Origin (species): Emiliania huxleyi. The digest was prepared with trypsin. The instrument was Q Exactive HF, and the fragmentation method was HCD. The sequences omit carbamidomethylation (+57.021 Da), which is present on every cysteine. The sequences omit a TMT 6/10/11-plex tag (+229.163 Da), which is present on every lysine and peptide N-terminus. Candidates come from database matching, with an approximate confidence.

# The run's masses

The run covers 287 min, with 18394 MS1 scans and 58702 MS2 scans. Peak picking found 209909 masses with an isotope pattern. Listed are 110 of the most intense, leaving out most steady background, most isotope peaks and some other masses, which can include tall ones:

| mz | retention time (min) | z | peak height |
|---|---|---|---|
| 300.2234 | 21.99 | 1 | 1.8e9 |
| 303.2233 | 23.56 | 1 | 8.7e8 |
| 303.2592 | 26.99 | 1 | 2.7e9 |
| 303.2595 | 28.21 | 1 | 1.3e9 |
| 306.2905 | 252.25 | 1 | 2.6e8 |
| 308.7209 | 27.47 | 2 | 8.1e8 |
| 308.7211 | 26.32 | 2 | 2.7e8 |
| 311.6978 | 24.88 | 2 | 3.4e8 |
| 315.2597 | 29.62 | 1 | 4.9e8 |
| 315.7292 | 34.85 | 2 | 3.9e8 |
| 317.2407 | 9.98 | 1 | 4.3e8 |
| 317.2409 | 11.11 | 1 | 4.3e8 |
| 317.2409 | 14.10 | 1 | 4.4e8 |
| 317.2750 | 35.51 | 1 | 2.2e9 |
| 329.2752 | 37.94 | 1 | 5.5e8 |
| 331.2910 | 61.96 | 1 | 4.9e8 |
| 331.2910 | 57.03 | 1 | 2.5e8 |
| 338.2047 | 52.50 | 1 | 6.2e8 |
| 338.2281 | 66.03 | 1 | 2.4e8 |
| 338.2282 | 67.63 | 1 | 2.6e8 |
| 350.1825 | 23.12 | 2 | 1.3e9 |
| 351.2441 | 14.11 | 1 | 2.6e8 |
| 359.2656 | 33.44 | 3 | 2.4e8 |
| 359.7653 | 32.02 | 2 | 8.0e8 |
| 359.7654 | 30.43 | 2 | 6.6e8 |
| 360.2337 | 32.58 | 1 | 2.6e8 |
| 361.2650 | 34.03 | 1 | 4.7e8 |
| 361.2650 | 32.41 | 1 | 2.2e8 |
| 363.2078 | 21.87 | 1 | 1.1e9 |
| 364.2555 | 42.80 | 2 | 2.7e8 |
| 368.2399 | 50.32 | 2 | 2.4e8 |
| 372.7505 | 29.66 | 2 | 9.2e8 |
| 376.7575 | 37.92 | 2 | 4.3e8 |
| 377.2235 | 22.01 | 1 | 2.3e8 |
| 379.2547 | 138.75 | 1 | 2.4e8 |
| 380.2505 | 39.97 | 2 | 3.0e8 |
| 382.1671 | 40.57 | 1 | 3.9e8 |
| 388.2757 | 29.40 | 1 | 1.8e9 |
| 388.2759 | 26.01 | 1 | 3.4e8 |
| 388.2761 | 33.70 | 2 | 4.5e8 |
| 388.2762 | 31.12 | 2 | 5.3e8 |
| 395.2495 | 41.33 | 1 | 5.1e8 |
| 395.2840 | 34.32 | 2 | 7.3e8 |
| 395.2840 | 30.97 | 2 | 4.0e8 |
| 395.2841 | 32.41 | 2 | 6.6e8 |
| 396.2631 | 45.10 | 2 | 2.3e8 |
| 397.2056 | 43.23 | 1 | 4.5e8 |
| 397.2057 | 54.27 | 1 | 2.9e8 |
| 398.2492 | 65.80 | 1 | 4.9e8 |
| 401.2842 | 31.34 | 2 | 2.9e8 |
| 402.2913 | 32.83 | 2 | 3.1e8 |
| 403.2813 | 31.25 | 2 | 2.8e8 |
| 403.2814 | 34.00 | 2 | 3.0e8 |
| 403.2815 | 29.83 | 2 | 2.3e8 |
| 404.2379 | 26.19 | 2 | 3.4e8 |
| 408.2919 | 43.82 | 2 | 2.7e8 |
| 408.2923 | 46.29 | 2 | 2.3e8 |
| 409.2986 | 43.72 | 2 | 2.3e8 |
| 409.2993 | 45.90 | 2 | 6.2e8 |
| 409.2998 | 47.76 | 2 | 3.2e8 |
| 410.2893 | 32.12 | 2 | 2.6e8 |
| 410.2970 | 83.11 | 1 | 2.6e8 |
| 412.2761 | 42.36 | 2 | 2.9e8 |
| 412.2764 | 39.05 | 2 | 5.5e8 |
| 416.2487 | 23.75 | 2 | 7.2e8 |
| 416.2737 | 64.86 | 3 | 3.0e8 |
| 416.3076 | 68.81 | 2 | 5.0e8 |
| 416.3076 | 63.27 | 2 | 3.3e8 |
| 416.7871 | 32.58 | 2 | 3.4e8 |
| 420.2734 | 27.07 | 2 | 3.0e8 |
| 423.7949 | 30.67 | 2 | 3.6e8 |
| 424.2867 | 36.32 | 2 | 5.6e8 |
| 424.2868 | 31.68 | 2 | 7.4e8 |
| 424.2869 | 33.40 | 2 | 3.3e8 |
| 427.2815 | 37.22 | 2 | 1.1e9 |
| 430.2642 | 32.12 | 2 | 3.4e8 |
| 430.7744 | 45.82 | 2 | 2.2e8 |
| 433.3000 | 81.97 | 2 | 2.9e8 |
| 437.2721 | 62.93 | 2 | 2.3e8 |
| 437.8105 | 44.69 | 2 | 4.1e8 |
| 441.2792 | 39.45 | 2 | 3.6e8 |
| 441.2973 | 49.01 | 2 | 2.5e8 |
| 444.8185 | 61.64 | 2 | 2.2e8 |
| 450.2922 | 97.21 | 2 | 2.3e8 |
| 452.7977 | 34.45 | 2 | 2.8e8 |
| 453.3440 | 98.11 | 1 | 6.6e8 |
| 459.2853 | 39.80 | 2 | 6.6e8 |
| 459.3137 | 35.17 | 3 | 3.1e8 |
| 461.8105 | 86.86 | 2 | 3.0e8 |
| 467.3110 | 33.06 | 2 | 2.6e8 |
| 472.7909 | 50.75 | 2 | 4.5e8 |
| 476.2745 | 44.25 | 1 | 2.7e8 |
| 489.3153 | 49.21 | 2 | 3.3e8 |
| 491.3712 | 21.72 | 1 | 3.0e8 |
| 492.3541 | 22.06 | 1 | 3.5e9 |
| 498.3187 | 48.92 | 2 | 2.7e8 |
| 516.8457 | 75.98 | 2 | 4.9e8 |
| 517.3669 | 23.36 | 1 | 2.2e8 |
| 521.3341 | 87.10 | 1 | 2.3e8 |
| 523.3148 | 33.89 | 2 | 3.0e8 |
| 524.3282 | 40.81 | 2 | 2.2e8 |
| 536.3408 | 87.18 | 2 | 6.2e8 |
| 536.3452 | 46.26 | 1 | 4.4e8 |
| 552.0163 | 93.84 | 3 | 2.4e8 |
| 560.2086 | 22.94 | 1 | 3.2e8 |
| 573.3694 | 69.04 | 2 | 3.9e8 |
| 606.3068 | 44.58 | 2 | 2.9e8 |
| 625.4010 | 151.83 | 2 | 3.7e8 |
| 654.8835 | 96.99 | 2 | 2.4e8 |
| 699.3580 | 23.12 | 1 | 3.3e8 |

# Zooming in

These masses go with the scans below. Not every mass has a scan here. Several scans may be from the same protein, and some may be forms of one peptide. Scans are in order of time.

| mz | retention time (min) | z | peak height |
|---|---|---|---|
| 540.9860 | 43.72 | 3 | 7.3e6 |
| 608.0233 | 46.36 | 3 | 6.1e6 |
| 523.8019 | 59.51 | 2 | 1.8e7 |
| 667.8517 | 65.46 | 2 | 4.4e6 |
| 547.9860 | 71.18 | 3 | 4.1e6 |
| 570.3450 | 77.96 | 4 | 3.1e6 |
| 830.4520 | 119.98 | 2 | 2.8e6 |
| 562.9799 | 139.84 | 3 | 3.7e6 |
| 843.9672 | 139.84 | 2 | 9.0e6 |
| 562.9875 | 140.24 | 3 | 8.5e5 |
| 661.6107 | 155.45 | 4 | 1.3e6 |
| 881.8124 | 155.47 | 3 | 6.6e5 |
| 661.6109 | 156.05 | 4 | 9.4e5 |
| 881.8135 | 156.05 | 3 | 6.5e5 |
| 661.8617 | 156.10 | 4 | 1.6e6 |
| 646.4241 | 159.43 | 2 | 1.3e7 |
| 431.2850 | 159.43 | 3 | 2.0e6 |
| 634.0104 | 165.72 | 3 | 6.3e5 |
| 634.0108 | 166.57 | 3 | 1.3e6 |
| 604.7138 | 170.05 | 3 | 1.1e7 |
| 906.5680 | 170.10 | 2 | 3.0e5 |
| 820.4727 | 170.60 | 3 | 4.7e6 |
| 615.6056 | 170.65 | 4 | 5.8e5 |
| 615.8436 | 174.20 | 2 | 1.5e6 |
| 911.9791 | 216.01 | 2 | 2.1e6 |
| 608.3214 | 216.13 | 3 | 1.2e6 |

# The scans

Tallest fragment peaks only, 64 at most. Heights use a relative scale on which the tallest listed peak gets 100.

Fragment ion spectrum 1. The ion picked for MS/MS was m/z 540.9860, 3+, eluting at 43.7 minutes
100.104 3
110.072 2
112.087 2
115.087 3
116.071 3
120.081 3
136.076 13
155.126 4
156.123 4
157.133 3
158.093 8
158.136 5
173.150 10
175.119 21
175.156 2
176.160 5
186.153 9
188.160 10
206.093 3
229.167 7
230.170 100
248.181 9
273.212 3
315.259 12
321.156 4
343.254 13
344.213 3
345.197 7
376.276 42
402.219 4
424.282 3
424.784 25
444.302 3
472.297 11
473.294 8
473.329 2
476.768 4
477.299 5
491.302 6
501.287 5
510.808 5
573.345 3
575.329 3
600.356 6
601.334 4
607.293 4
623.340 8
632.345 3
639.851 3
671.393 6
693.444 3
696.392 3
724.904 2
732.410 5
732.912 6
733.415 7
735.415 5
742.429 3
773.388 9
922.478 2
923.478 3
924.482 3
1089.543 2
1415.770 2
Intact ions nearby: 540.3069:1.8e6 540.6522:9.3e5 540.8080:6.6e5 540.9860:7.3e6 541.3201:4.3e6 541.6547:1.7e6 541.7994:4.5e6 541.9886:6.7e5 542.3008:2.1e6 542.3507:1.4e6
Matched peaks: y1 at 376.276, y2 at 491.302, y3 2+ at 424.784, y5 2+ at 510.808, y6 2+ at 575.329, y7 2+ at 639.851, b1 at 343.254, b2 at 472.297, b3 at 601.334, b5 at 773.388, b7 2+ at 623.340, y2-H2O at 473.294, a1 at 315.259, a2 at 444.302, a3 at 573.345, intact tag at 230.170
Candidate sequences:
1. LEEGDKDK 99%
Source protein: Histidine kinase/HSP90-like ATPase domain-containing protein (EMIHUDRAFT_449776, R1D521)

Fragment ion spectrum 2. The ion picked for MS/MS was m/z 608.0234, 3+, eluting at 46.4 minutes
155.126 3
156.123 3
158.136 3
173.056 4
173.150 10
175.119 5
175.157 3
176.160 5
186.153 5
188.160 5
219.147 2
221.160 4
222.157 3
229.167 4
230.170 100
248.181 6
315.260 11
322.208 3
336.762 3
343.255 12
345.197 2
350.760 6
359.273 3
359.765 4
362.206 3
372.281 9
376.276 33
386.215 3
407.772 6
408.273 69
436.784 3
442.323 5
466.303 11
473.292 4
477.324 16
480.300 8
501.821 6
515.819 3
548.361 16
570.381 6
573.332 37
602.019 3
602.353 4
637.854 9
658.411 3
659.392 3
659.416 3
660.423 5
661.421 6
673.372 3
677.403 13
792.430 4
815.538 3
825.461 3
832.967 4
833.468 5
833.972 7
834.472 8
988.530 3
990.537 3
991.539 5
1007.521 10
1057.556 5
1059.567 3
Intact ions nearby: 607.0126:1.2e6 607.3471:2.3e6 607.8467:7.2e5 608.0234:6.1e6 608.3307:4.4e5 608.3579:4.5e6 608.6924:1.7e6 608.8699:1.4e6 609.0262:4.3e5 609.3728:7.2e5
Matched peaks: y1 at 376.276, y2 at 477.324, y3 at 548.361, y4 at 677.403, y5 at 792.430, y8 at 1007.521, b1 at 343.255, b2 2+ at 350.760, b3 at 815.538, b3 2+ at 408.273, b4 2+ at 436.784, b5 2+ at 480.300, b6 2+ at 515.819, b7 2+ at 573.332, b8 2+ at 637.854, b9 2+ at 673.372, y4-H2O at 659.392, a1 at 315.260, precursor-H2O 3+ at 602.019, precursor-NH3 3+ at 602.353, int. DG at 173.056, int. KD at 473.292, intact tag at 230.170
Candidate sequences:
1. IKDGSADEATK 99%
Source protein: Histidine kinase/HSP90-like ATPase domain-containing protein (EMIHUDRAFT_449776, R1D521)

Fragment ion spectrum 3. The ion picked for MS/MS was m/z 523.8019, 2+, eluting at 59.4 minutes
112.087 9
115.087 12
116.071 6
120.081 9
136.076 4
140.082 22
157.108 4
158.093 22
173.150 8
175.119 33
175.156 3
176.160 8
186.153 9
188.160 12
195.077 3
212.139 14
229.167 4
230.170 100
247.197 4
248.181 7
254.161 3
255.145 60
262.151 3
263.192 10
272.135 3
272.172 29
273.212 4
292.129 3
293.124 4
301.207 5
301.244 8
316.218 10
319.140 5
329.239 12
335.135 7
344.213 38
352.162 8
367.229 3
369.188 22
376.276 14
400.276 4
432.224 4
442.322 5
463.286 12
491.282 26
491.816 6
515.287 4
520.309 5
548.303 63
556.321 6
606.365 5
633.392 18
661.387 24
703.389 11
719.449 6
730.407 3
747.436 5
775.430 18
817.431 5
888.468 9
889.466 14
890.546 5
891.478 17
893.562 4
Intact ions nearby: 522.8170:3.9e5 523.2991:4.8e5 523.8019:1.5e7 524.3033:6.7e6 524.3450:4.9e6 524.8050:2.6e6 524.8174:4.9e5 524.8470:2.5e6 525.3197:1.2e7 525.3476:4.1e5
Matched peaks: y1 at 175.119, y2 at 272.172, y5 at 556.321, y6 at 703.389, b1 at 344.213, b2 at 491.282, b3 at 548.303, b4 at 661.387, b5 at 775.430, y1-H2O at 157.108, y1-NH3 at 158.093, y2-H2O at 254.161, y2-NH3 at 255.145, y3-NH3 at 369.188, a1 at 316.218, a2 at 463.286, a3 at 520.309, a4 at 633.392, a5 at 747.436, precursor-NH3 2+ at 515.287, int. FGIN at 432.224, Imm-R-NH3 at 112.087, Imm-F at 120.081, intact tag at 230.170
Candidate sequences:
1. NFGINPR 99%
Source protein: Histidine kinase/HSP90-like ATPase domain-containing protein (EMIHUDRAFT_449776, R1D521)

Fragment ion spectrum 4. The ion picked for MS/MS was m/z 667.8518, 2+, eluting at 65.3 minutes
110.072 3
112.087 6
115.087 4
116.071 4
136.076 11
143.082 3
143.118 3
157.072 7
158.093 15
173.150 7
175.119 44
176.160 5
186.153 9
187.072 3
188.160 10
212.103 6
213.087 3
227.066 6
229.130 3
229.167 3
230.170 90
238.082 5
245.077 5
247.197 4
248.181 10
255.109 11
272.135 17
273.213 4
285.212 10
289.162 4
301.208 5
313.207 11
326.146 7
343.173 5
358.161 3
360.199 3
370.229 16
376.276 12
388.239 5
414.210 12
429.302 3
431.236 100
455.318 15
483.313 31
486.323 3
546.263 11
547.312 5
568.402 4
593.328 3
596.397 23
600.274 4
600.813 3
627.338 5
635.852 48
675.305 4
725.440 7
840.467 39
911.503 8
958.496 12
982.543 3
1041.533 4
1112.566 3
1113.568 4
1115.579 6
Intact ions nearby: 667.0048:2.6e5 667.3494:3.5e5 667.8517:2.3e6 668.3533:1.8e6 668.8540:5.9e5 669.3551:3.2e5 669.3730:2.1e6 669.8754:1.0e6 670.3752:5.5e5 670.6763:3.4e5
Matched peaks: y1 at 175.119, y2 at 289.162, y3 at 360.199, y4 at 431.236, y5 at 546.263, y6 at 675.305, y9 at 958.496, b3 at 547.312, y1-NH3 at 158.093, y2-NH3 at 272.135, y3-NH3 at 343.173, y4-NH3 at 414.210, b2-CH4SO at 370.229, b3-CH4SO at 483.313, b4-CH4SO at 596.397, b5-CH4SO at 725.440, b6-CH4SO at 840.467, b7-CH4SO at 911.503, b8-CH4SO at 982.543, precursor-CH4SO 2+ at 635.852, int. IED at 358.161, Imm-R-NH3 at 112.087, intact tag at 230.170
Candidate sequences:
1. M[Oxidation]GLIEDAANR 99%
Source protein: Histidine kinase/HSP90-like ATPase domain-containing protein (EMIHUDRAFT_449776, R1D521)

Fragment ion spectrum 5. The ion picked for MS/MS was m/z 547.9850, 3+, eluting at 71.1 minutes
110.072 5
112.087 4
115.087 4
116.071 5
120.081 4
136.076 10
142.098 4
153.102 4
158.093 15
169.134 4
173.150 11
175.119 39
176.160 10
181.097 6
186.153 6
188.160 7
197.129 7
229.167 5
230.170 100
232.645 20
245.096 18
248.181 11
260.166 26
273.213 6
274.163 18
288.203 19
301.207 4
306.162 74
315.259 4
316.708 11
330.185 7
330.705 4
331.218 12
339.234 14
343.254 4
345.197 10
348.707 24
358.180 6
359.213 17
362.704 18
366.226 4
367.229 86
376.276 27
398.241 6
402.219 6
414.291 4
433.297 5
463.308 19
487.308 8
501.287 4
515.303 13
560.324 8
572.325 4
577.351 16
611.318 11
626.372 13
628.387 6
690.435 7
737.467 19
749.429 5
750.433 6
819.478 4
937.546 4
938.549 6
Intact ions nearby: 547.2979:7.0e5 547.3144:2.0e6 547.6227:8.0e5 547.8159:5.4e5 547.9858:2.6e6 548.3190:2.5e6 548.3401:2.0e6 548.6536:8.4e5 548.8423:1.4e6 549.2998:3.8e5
Matched peaks: y1 at 376.276, y2 at 463.308, y3 at 577.351, y4 at 690.435, y5 at 819.478, b1 at 367.229, b2 2+ at 232.645, b3 at 611.318, b3 2+ at 306.162, b4 2+ at 362.704, y3-NH3 at 560.324, a1 at 339.234, int. PM[Oxidation]I at 358.180, Imm-H at 110.072, intact tag at 230.170
Candidate sequences:
1. HPM[Oxidation]IVELNSK 99%
Source protein: Histidine kinase/HSP90-like ATPase domain-containing protein (EMIHUDRAFT_449776, R1D521)

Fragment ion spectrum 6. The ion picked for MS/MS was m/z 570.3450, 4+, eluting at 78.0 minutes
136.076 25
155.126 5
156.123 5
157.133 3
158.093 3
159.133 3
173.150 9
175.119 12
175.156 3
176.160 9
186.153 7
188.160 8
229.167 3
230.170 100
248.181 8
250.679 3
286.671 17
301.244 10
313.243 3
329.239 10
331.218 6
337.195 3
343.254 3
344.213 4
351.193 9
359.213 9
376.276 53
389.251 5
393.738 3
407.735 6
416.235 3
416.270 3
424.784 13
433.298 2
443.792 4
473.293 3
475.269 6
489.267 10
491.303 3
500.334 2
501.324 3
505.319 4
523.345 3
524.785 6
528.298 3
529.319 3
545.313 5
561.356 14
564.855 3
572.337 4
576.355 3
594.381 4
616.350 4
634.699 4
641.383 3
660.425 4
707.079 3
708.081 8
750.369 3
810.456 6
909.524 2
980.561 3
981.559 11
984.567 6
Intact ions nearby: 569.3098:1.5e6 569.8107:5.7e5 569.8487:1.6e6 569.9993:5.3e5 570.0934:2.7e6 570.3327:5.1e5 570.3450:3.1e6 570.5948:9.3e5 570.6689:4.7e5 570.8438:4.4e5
Matched peaks: y1 at 376.276, y2 at 491.303, y3 2+ at 424.784, b1 at 359.213, b2 at 416.235, b3 at 529.319, b4 2+ at 443.792, b5 2+ at 500.334, b6 2+ at 564.855, b11 3+ at 634.699, y2-H2O at 473.293, y3-NH3 2+ at 416.270, a1 at 331.218, a3 at 501.324, intact tag at 230.170
Candidate sequences:
1. EGLKLEEGDKDK selected as M+1 99%
Source protein: Histidine kinase/HSP90-like ATPase domain-containing protein (EMIHUDRAFT_449776, R1D521)

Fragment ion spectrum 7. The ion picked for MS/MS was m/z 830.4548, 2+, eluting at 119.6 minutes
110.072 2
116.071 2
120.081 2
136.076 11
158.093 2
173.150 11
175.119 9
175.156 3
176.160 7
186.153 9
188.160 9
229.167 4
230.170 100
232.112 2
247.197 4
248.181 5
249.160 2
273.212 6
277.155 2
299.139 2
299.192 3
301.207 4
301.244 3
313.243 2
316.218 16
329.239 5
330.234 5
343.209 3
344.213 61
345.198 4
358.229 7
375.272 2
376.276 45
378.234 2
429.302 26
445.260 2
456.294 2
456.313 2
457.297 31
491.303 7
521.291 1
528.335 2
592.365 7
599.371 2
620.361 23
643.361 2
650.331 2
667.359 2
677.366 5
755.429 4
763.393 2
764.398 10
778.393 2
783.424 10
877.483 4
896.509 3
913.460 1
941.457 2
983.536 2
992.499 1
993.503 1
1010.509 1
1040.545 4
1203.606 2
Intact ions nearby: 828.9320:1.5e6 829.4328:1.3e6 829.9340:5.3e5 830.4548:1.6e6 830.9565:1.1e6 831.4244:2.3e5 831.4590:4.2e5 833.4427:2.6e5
Matched peaks: y1 at 376.276, y2 at 491.303, y4 at 677.366, y5 at 764.398, y6 at 877.483, y8 at 1203.606, b1 at 344.213, b2 at 457.297, b3 at 620.361, b4 at 783.424, b5 at 896.509, b6 at 983.536, y9-NH3 2+ at 650.331, a1 at 316.218, a2 at 429.302, a3 at 592.365, a4 at 755.429, int. IY-CO at 249.160, int. IY at 277.155, Imm-Y at 136.076, intact tag at 230.170
Candidate sequences:
1. NIYYISGEDK 99%
Source protein: Histidine kinase/HSP90-like ATPase domain-containing protein (EMIHUDRAFT_449776, R1D521)

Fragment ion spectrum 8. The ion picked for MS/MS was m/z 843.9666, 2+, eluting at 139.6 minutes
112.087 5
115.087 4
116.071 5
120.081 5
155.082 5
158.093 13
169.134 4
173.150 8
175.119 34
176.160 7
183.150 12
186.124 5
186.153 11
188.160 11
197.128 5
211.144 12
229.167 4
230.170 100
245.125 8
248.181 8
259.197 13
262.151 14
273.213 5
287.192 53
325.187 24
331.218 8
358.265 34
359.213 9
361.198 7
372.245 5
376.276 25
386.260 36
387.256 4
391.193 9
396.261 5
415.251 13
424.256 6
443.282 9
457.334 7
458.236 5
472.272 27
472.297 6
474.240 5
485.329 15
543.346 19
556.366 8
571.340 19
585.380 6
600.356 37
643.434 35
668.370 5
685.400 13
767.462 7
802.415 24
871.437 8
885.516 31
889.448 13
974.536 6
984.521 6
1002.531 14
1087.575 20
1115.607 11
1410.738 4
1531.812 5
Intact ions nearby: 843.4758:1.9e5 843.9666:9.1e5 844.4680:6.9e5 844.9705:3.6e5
Matched peaks: y1 at 175.119, y2 at 262.151, y6 at 685.400, y8 at 885.516, y10 at 1087.575, b1 at 287.192, b2 at 386.260, b3 at 485.329, b4 at 600.356, b6 at 802.415, b7 at 889.448, b8 at 1002.531, y1-NH3 at 158.093, y2-NH3 at 245.125, y4-NH3 at 458.236, y6-NH3 at 668.370, b7-H2O at 871.437, b8-H2O at 984.521, a1 at 259.197, a2 at 358.265, a3 at 457.334, a8 at 974.536, int. LP-CO at 183.150, int. LP at 211.144, int. PLN at 325.187, int. PLNV at 424.256, Imm-R-NH3 at 112.087, intact tag at 230.170
Candidate sequences:
1. GVVDSDSLPLNVSR 99%
Source protein: Histidine kinase/HSP90-like ATPase domain-containing protein (EMIHUDRAFT_449776, R1D521)

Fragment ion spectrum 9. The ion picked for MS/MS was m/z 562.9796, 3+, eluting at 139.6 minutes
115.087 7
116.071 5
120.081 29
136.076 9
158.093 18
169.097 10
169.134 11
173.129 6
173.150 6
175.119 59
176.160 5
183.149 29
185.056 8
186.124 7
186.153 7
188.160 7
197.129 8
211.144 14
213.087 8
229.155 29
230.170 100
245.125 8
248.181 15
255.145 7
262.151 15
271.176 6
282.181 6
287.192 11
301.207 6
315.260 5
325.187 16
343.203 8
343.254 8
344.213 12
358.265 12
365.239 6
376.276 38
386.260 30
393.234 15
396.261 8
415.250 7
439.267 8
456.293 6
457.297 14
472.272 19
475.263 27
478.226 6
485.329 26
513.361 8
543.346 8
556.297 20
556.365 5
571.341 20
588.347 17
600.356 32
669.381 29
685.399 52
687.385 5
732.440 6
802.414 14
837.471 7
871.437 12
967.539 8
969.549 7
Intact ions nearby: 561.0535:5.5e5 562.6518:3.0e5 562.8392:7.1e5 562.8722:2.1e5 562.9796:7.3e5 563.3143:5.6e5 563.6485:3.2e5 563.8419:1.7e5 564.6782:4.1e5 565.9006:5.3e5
Same neutral mass as scan 8, in a different charge state and at about the same time. The peaks in common include that scan's b1, b2, b3, b4, b6, y1, y2 and y6.
Matched peaks: y1 at 175.119, y2 at 262.151, y4 at 475.263, y5 at 588.347, y6 at 685.399, y6 2+ at 343.203, b1 at 287.192, b2 at 386.260, b3 at 485.329, b4 at 600.356, b5 at 687.385, b6 at 802.414, y1-NH3 at 158.093, y2-NH3 at 245.125, b5-H2O at 669.381, b7-H2O at 871.437, a2 at 358.265, int. PLN at 325.187, intact tag at 230.170
Candidate sequences:
1. GVVDSDSLPLNVSR 99%
Source protein: Histidine kinase/HSP90-like ATPase domain-containing protein (EMIHUDRAFT_449776, R1D521)

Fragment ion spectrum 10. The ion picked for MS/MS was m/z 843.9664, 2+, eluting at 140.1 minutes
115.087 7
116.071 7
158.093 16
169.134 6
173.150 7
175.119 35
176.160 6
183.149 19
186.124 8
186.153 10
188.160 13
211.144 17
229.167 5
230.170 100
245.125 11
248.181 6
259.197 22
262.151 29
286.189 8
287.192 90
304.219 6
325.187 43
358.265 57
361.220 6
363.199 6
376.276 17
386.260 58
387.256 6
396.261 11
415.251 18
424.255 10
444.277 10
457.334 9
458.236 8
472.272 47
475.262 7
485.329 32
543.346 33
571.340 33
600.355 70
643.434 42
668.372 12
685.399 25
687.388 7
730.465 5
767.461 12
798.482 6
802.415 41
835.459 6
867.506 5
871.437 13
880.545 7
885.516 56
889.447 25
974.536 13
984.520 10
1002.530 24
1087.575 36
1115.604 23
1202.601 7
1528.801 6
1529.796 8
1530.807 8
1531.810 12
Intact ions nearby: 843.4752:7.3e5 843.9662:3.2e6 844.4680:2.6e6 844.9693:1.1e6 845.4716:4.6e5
Same precursor as scan 8. Recurring here: scan 8's b6, b7, b8, y1, y2, y6, y8 and y10.
Matched peaks: y1 at 175.119, y2 at 262.151, y3 at 361.220, y4 at 475.262, y6 at 685.399, y7 at 798.482, y8 at 885.516, y10 at 1087.575, y11 at 1202.601, b1 at 287.192, b2 at 386.260, b3 at 485.329, b4 at 600.355, b5 at 687.388, b6 at 802.415, b7 at 889.447, b8 at 1002.530, y1-NH3 at 158.093, y2-NH3 at 245.125, y4-NH3 at 458.236, y6-NH3 at 668.372, y8-H2O at 867.506, b7-H2O at 871.437, b8-H2O at 984.520, a1 at 259.197, a2 at 358.265, a3 at 457.334, a8 at 974.536, precursor-NH3 2+ at 835.459, int. LP-CO at 183.149, int. LP at 211.144, int. PLN at 325.187, int. PLNV at 424.255, intact tag at 230.170
Candidate sequences:
1. GVVDSDSLPLNVSR 99%
Source protein: Histidine kinase/HSP90-like ATPase domain-containing protein (EMIHUDRAFT_449776, R1D521)

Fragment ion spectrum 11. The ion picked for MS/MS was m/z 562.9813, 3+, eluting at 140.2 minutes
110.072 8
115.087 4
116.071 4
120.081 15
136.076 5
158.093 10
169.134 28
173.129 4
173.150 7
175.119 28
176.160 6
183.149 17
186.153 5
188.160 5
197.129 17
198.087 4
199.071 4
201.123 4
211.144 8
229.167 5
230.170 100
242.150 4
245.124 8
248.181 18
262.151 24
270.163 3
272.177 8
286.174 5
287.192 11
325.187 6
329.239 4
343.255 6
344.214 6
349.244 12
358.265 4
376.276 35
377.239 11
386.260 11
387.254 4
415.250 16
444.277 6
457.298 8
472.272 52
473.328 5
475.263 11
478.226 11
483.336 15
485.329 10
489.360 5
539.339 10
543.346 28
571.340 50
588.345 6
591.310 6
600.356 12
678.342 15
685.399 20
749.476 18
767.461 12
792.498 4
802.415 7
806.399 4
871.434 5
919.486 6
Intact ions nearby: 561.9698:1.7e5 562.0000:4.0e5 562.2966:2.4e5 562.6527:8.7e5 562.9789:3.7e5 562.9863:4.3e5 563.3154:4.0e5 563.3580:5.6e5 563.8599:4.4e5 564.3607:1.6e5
The same neutral mass as scan 8, at another charge. Shared peaks include that scan's b1, b2, b3, b4, b6, y1, y2 and y6.
Matched peaks: y1 at 175.119, y2 at 262.151, y4 at 475.263, y5 at 588.345, y6 at 685.399, b1 at 287.192, b2 at 386.260, b3 at 485.329, b4 at 600.356, b6 at 802.415, y1-NH3 at 158.093, y2-NH3 at 245.124, b7-H2O at 871.434, a2 at 358.265, int. PLN at 325.187, intact tag at 230.170
Candidate sequences:
1. GVVDSDSLPLNVSR 99%
Source protein: Histidine kinase/HSP90-like ATPase domain-containing protein (EMIHUDRAFT_449776, R1D521)

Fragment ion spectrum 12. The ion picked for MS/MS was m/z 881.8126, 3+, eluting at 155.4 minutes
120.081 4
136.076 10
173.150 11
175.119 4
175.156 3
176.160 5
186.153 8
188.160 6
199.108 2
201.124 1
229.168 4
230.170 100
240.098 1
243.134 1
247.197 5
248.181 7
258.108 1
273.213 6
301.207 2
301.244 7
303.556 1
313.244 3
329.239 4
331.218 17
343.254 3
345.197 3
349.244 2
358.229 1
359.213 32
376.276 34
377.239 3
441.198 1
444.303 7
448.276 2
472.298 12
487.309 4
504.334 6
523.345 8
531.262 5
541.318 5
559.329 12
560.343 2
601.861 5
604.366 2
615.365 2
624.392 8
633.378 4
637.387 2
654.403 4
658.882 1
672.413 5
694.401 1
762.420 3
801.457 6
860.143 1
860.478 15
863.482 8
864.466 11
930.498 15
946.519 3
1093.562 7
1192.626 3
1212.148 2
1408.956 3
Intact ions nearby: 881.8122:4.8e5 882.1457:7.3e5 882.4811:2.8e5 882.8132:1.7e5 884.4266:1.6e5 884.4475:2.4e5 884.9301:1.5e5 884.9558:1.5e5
Matched peaks: y1 at 376.276, y2 at 504.334, y3 at 633.378, y4 at 762.420, y5 2+ at 560.343, b1 at 359.213, b2 at 472.298, b3 at 559.329, b4 at 672.413, b5 at 801.457, b6 at 930.498, b7 at 1093.562, b8 at 1192.626, y2-NH3 at 487.309, y3-H2O at 615.365, b3-H2O at 541.318, b4-H2O at 654.403, a1 at 331.218, a2 at 444.303, precursor-CH4SO 3+ at 860.478, int. IS at 201.124, int. EQ-H2O at 240.098, int. LE at 243.134, int. EQ at 258.108, Imm-Y at 136.076, intact tag at 230.170
Candidate sequences:
1. EISLEEYVANM[Oxidation]KEEQK 99%
Source protein: Histidine kinase/HSP90-like ATPase domain-containing protein (EMIHUDRAFT_449776, R1D521)

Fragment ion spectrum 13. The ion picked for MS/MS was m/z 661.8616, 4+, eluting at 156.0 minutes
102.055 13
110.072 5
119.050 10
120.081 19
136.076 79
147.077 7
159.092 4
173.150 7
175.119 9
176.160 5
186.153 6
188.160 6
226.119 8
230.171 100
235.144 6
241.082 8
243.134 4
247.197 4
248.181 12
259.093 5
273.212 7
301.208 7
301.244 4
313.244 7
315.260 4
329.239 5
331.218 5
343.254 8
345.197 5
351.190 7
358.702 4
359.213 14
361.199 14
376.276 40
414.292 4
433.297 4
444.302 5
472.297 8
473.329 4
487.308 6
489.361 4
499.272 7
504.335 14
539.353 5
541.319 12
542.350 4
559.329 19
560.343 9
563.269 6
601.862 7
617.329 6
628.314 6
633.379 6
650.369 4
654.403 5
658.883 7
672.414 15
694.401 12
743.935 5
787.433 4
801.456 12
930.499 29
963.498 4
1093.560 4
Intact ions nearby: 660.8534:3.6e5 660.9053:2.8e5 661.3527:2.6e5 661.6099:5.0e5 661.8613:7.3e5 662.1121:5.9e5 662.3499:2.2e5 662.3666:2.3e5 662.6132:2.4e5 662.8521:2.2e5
Matched peaks: y1 at 376.276, y2 at 504.335, y3 at 633.379, y5 2+ at 560.343, b1 at 359.213, b2 at 472.297, b3 at 559.329, b4 at 672.414, b5 at 801.456, b6 at 930.499, b7 at 1093.560, y2-NH3 at 487.308, b3-H2O at 541.319, b4-H2O at 654.403, a1 at 331.218, a2 at 444.302, int. EE-H2O at 241.082, int. LE at 243.134, int. EE at 259.093, Imm-E at 102.055, Imm-Y at 136.076, intact tag at 230.171
Candidate sequences:
1. EISLEEYVANM[Oxidation]KEEQK selected as M+1 99%
Source protein: Histidine kinase/HSP90-like ATPase domain-containing protein (EMIHUDRAFT_449776, R1D521)

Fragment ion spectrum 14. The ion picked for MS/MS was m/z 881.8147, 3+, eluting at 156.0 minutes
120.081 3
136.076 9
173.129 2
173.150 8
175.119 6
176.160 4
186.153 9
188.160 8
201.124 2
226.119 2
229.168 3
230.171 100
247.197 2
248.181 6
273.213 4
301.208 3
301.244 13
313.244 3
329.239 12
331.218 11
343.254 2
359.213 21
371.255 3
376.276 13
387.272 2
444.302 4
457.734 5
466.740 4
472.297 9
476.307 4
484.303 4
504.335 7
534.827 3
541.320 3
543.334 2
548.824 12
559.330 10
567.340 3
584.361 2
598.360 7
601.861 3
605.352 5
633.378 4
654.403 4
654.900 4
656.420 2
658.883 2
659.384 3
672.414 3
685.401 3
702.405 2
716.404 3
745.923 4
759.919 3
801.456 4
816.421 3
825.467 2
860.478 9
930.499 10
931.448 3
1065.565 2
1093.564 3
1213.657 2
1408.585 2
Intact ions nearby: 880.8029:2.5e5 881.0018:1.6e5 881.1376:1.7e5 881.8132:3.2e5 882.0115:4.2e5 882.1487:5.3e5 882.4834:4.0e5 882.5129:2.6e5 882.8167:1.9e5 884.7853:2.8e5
Same precursor as scan 12. The peaks in common include scan 12's b3, b4, b5, b6, b7, y1, y2 and y3.
Matched peaks: y1 at 376.276, y2 at 504.335, y3 at 633.378, b1 at 359.213, b2 at 472.297, b3 at 559.330, b4 at 672.414, b5 at 801.456, b6 at 930.499, b7 at 1093.564, b3-H2O at 541.320, b4-H2O at 654.403, a1 at 331.218, a2 at 444.302, a7 at 1065.565, precursor-CH4SO 3+ at 860.478, Imm-Y at 136.076, intact tag at 230.171
Candidate sequences:
1. EISLEEYVANM[Oxidation]KEEQK 99%
Source protein: Histidine kinase/HSP90-like ATPase domain-containing protein (EMIHUDRAFT_449776, R1D521)

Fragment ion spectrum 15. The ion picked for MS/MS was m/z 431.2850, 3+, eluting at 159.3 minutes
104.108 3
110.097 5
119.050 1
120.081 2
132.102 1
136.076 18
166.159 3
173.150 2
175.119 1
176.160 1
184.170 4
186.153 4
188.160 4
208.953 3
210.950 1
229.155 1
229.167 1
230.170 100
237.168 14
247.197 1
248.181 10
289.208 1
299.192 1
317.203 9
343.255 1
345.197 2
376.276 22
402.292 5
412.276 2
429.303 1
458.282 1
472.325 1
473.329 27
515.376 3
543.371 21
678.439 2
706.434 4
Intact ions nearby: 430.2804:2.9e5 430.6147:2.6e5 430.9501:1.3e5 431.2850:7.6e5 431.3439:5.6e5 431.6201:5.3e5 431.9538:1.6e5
Matched peaks: y1 at 376.276, y2 at 473.329, y2 2+ at 237.168, b1 at 317.203, b3 at 543.371, b4 at 706.434, b2-H2O at 412.276, a1 at 289.208, a2 at 402.292, a3 at 515.376, a4 at 678.439, Imm-Y at 136.076, intact tag at 230.170
Candidate sequences:
1. SILYIPK 95%
Source protein: Histidine kinase/HSP90-like ATPase domain-containing protein (EMIHUDRAFT_449776, R1D521)

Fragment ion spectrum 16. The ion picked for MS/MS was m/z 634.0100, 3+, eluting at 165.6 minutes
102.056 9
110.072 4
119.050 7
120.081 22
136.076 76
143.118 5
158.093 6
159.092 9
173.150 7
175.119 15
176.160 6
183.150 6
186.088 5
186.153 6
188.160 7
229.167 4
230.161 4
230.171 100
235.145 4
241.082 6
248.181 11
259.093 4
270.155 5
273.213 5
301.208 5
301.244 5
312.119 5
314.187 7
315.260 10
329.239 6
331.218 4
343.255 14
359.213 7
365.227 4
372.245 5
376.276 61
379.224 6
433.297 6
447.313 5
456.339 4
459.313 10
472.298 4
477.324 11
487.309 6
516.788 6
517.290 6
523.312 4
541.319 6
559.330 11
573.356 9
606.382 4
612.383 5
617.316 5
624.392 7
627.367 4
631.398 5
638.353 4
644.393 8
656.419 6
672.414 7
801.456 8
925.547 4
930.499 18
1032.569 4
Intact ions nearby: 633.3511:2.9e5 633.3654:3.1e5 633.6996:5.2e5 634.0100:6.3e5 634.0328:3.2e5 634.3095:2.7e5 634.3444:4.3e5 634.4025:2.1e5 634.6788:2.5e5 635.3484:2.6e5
Compared with scan 12, the neutral mass is about 743.41 Da lighter. Shared peaks include that scan's b1, b2, b3, b4, b5, b6 and y1.
Matched peaks: y1 at 376.276, y2 at 523.312, b1 at 359.213, b2 at 472.298, b3 at 559.330, b4 at 672.414, b5 at 801.456, b6 at 930.499, y2-CH4SO at 459.313, y3-CH4SO at 573.356, y4-CH4SO at 644.393, b3-H2O at 541.319, a1 at 331.218, Imm-E at 102.056, Imm-Y at 136.076, intact tag at 230.171
Candidate sequences:
1. EISLEEYVANM[Oxidation]K 99%
Source protein: Histidine kinase/HSP90-like ATPase domain-containing protein (EMIHUDRAFT_449776, R1D521)

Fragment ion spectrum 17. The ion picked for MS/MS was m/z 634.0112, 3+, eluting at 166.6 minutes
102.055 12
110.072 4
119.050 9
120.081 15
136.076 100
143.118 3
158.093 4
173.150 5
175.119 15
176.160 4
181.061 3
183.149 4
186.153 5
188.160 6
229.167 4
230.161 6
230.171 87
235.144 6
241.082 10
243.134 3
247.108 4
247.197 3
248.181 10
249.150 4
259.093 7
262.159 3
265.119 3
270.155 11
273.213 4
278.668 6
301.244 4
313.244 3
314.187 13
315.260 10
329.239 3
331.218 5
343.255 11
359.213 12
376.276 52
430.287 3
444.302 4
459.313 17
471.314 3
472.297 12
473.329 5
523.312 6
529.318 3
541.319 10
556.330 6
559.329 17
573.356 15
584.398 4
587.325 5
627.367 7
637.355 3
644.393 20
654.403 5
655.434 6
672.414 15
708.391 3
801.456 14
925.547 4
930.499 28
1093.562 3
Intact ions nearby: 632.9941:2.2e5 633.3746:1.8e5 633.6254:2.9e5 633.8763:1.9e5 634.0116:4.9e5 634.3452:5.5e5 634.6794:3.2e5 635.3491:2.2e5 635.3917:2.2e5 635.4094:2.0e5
Same precursor as scan 16. The peaks in common include scan 16's b1, b2, b3, b4, b5, b6, y1 and y2.
Matched peaks: y1 at 376.276, y2 at 523.312, y2 2+ at 262.159, y3 at 637.355, y4 at 708.391, b1 at 359.213, b2 at 472.297, b3 at 559.329, b4 at 672.414, b5 at 801.456, b6 at 930.499, b7 at 1093.562, y2-CH4SO at 459.313, y2-CH4SO 2+ at 230.161, y3-CH4SO at 573.356, y4-CH4SO at 644.393, b3-H2O at 541.319, b4-H2O at 654.403, a1 at 331.218, a2 at 444.302, int. EE-H2O at 241.082, int. LE at 243.134, int. EE at 259.093, Imm-E at 102.055, Imm-Y at 136.076, intact tag at 230.171
Candidate sequences:
1. EISLEEYVANM[Oxidation]K 99%
Source protein: Histidine kinase/HSP90-like ATPase domain-containing protein (EMIHUDRAFT_449776, R1D521)

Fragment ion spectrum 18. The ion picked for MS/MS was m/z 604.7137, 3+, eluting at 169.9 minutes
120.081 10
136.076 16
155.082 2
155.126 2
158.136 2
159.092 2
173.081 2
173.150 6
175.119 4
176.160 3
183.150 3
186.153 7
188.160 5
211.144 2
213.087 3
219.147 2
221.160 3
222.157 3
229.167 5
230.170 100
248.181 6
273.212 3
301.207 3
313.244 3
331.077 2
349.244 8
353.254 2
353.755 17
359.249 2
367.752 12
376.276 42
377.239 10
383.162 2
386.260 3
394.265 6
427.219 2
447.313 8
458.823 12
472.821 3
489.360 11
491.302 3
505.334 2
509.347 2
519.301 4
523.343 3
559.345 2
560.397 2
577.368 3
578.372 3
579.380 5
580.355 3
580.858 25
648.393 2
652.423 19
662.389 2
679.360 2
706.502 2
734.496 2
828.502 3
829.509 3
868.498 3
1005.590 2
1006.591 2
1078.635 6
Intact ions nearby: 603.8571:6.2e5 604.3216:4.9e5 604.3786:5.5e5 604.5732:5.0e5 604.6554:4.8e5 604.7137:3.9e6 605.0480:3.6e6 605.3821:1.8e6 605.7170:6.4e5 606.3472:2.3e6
Matched peaks: y1 at 376.276, y2 at 489.360, y3 at 652.423, y5 at 868.498, y7 at 1078.635, b1 at 377.239, b2 at 734.496, b2 2+ at 367.752, b4 2+ at 472.821, b5 2+ at 523.343, b6 2+ at 580.858, b7 2+ at 662.389, y1-NH3 at 359.249, a1 at 349.244, a2 at 706.502, int. PL-CO at 183.150, int. PL at 211.144, int. PLTD at 427.219, Imm-F at 120.081, Imm-Y at 136.076, intact tag at 230.170
Candidate sequences:
1. FKPLTDYIK 99%
Source protein: Histidine kinase/HSP90-like ATPase domain-containing protein (EMIHUDRAFT_449776, R1D521)

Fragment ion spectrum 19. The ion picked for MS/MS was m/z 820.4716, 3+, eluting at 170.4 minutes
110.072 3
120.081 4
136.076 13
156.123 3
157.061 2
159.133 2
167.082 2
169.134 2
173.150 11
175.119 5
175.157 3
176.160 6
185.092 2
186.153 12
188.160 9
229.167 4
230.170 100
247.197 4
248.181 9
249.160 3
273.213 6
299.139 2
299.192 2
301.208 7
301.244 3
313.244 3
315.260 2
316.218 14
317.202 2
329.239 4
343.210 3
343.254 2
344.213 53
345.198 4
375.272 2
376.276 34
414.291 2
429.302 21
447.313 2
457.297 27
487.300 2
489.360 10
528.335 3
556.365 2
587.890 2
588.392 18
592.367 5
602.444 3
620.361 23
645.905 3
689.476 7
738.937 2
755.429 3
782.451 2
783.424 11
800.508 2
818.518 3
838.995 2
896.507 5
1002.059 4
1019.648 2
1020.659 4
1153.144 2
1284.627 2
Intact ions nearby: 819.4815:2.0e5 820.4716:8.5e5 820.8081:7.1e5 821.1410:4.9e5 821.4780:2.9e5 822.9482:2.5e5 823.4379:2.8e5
Compared with scan 7, this peptide measures about 799.50 Da heavier. Recurring here: that scan's b1, b2, b3, b4, b5 and y1.
Matched peaks: y1 at 376.276, y2 at 489.360, y3 at 602.444, y4 at 689.476, y5 at 818.518, y6 2+ at 588.392, y7 2+ at 645.905, y9 2+ at 738.937, y10 2+ at 782.451, y11 2+ at 838.995, y13 2+ at 1002.059, b1 at 344.213, b2 at 457.297, b3 at 620.361, b4 at 783.424, b5 at 896.507, b9 at 1284.627, y5-H2O at 800.508, a1 at 316.218, a2 at 429.302, a3 at 592.367, a4 at 755.429, Imm-Y at 136.076, intact tag at 230.170
Candidate sequences:
1. NIYYISGEDKESLLK 99%
Source protein: Histidine kinase/HSP90-like ATPase domain-containing protein (EMIHUDRAFT_449776, R1D521)

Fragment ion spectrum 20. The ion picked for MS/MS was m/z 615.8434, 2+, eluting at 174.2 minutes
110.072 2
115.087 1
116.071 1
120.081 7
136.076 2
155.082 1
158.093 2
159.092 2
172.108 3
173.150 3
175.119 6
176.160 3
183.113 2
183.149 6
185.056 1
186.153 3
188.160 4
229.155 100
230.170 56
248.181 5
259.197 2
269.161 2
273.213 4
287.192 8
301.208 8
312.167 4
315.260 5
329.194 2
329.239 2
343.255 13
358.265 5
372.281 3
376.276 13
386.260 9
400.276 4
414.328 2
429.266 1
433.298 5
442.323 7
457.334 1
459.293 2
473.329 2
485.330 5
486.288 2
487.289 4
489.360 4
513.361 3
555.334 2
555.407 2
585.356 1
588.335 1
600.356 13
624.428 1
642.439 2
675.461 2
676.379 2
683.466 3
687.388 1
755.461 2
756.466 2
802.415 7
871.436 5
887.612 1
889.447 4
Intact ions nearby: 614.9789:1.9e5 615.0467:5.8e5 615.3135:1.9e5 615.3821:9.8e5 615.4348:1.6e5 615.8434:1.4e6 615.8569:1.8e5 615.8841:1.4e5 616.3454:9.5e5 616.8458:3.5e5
Relative to scan 9, the neutral mass is about 456.24 Da lighter. The peaks in common include that scan's b1, b2, b3, b4, b5 and b6. Shifted by that mass: that scan's y6 to 229.155 (y2 here).
Matched peaks: y2 at 229.155, y4 at 429.266, b1 at 287.192, b2 at 386.260, b3 at 485.330, b4 at 600.356, b5 at 687.388, b6 at 802.415, b7 at 889.447, b7-H2O at 871.436, a1 at 259.197, a2 at 358.265, a3 at 457.334, intact tag at 230.170
Candidate sequences:
1. GVVDSDSLPL 99%
Source protein: Histidine kinase/HSP90-like ATPase domain-containing protein (EMIHUDRAFT_449776, R1D521)

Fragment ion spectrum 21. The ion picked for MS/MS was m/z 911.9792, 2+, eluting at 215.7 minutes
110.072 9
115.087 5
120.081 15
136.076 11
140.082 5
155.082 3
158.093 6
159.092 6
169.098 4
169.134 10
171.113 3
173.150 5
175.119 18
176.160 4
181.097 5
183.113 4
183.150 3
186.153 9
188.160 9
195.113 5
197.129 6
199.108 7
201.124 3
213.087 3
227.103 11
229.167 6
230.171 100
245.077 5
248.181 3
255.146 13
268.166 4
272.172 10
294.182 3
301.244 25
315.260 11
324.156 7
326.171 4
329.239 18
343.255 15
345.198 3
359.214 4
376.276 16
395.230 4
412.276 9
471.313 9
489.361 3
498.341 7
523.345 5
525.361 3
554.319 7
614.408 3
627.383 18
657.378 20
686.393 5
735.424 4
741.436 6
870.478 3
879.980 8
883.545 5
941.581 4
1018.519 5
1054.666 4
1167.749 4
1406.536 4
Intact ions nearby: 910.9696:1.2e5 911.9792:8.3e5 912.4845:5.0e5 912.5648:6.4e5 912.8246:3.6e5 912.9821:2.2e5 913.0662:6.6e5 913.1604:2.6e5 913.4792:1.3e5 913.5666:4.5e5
Matched peaks: y1 at 175.119, y2 at 272.172, y4 at 498.341, y5 at 627.383, y8 at 1018.519, b1 at 329.239, y1-NH3 at 158.093, y2-NH3 at 255.146, b2-CH4SO at 412.276, b3-CH4SO at 525.361, b5-CH4SO at 741.436, b6-CH4SO at 870.478, a1 at 301.244, precursor-CH4SO 2+ at 879.980, Imm-F at 120.081, intact tag at 230.171
Candidate sequences:
1. VM[Oxidation]ITDEFDELLPR 99%
Source protein: Histidine kinase/HSP90-like ATPase domain-containing protein (EMIHUDRAFT_449776, R1D521)
Probably mixed in: LQADILGTPTLIIAR [z=2] - b2 at 471.313, b4 at 657.378, b6 at 883.545, y9 at 941.581, y10 at 1054.666, y11 at 1167.749

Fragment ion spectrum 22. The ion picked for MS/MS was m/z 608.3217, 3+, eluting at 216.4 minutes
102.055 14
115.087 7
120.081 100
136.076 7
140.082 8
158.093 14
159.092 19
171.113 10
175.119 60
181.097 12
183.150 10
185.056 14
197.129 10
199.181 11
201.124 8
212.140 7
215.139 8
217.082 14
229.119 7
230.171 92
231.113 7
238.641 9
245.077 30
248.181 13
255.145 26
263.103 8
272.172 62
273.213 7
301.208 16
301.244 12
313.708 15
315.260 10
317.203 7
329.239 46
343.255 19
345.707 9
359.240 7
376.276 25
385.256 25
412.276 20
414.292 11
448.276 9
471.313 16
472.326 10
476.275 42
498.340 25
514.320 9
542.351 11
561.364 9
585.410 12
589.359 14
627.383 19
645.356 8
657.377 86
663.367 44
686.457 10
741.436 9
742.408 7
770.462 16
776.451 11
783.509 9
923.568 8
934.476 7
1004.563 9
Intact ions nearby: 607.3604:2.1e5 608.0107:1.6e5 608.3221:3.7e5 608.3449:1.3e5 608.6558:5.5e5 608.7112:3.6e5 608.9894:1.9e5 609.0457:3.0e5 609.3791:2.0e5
Same neutral mass as scan 21, at another charge. Recurring here: scan 21's b1, y1, y2, y4 and y5.
Matched peaks: y1 at 175.119, y2 at 272.172, y3 at 385.256, y4 at 498.340, y5 at 627.383, y6 at 742.408, b1 at 329.239, b2 at 476.275, b3 at 589.359, b6 at 934.476, y1-NH3 at 158.093, y2-NH3 at 255.145, b2-CH4SO at 412.276, b5-CH4SO at 741.436, a1 at 301.244, a2 at 448.276, a3 at 561.364, Imm-E at 102.055, Imm-F at 120.081, intact tag at 230.171
Candidate sequences:
1. VM[Oxidation]ITDEFDELLPR 99%
Source protein: Histidine kinase/HSP90-like ATPase domain-containing protein (EMIHUDRAFT_449776, R1D521)
Probably mixed in: LQADILGTPTLIIAR [z=3] - y3 at 359.240, b2 at 471.313, y4 at 472.326, b3 at 542.351, y5 at 585.410, b4 at 657.377, y6 at 686.457, b5 at 770.462, y7 at 783.509

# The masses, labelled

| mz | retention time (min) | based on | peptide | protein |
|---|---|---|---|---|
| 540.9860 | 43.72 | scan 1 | LEEGDKDK | Histidine kinase/HSP90-like ATPase domain-containing protein (R1D521) |
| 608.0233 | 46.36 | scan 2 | IKDGSADEATK | Histidine kinase/HSP90-like ATPase domain-containing protein (R1D521) |
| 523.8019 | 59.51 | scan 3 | NFGINPR | Histidine kinase/HSP90-like ATPase domain-containing protein (R1D521) |
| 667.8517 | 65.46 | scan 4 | M[Oxidation]GLIEDAANR | Histidine kinase/HSP90-like ATPase domain-containing protein (R1D521) |
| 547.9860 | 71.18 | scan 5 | HPM[Oxidation]IVELNSK | Histidine kinase/HSP90-like ATPase domain-containing protein (R1D521) |
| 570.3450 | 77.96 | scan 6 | EGLKLEEGDKDK selected as M+1 | Histidine kinase/HSP90-like ATPase domain-containing protein (R1D521) |
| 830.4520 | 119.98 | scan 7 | NIYYISGEDK | Histidine kinase/HSP90-like ATPase domain-containing protein (R1D521) |
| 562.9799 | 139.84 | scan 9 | GVVDSDSLPLNVSR | Histidine kinase/HSP90-like ATPase domain-containing protein (R1D521) |
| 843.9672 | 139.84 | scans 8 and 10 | GVVDSDSLPLNVSR | Histidine kinase/HSP90-like ATPase domain-containing protein (R1D521) |
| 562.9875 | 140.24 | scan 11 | GVVDSDSLPLNVSR | Histidine kinase/HSP90-like ATPase domain-containing protein (R1D521) |
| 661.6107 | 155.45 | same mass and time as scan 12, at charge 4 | EISLEEYVANM[Oxidation]KEEQK | Histidine kinase/HSP90-like ATPase domain-containing protein (R1D521) |
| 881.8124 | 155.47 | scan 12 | EISLEEYVANM[Oxidation]KEEQK | Histidine kinase/HSP90-like ATPase domain-containing protein (R1D521) |
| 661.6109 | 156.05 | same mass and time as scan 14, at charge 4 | EISLEEYVANM[Oxidation]KEEQK | Histidine kinase/HSP90-like ATPase domain-containing protein (R1D521) |
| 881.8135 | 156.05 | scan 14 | EISLEEYVANM[Oxidation]KEEQK | Histidine kinase/HSP90-like ATPase domain-containing protein (R1D521) |
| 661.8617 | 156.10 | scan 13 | EISLEEYVANM[Oxidation]KEEQK selected as M+1 | Histidine kinase/HSP90-like ATPase domain-containing protein (R1D521) |
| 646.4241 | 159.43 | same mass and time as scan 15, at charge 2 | SILYIPK | Histidine kinase/HSP90-like ATPase domain-containing protein (R1D521) |
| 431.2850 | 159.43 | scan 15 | SILYIPK | Histidine kinase/HSP90-like ATPase domain-containing protein (R1D521) |
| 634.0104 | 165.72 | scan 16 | EISLEEYVANM[Oxidation]K | Histidine kinase/HSP90-like ATPase domain-containing protein (R1D521) |
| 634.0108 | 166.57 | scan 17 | EISLEEYVANM[Oxidation]K | Histidine kinase/HSP90-like ATPase domain-containing protein (R1D521) |
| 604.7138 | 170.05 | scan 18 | FKPLTDYIK | Histidine kinase/HSP90-like ATPase domain-containing protein (R1D521) |
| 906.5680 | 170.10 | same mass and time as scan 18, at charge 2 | FKPLTDYIK | Histidine kinase/HSP90-like ATPase domain-containing protein (R1D521) |
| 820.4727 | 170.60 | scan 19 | NIYYISGEDKESLLK | Histidine kinase/HSP90-like ATPase domain-containing protein (R1D521) |
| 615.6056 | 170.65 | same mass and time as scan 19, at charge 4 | NIYYISGEDKESLLK | Histidine kinase/HSP90-like ATPase domain-containing protein (R1D521) |
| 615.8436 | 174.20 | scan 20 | GVVDSDSLPL | Histidine kinase/HSP90-like ATPase domain-containing protein (R1D521) |
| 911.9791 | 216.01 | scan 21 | VM[Oxidation]ITDEFDELLPR | Histidine kinase/HSP90-like ATPase domain-containing protein (R1D521) |
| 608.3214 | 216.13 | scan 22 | VM[Oxidation]ITDEFDELLPR | Histidine kinase/HSP90-like ATPase domain-containing protein (R1D521) |

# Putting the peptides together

- Scans 1, 2, 3, 4, 5, 6, 7, 8, 9, 10, 11, 12, 13, 14, 15, 16, 17, 18, 19, 20, 21 and 22: 15 peptides of Histidine kinase/HSP90-like ATPase domain-containing protein (EMIHUDRAFT_449776, R1D521). These scans cover residues 270-276, 300-312, 319-332, 347-356, 374-404, 590-601, 611-619 and 676-703 of its 785 residues.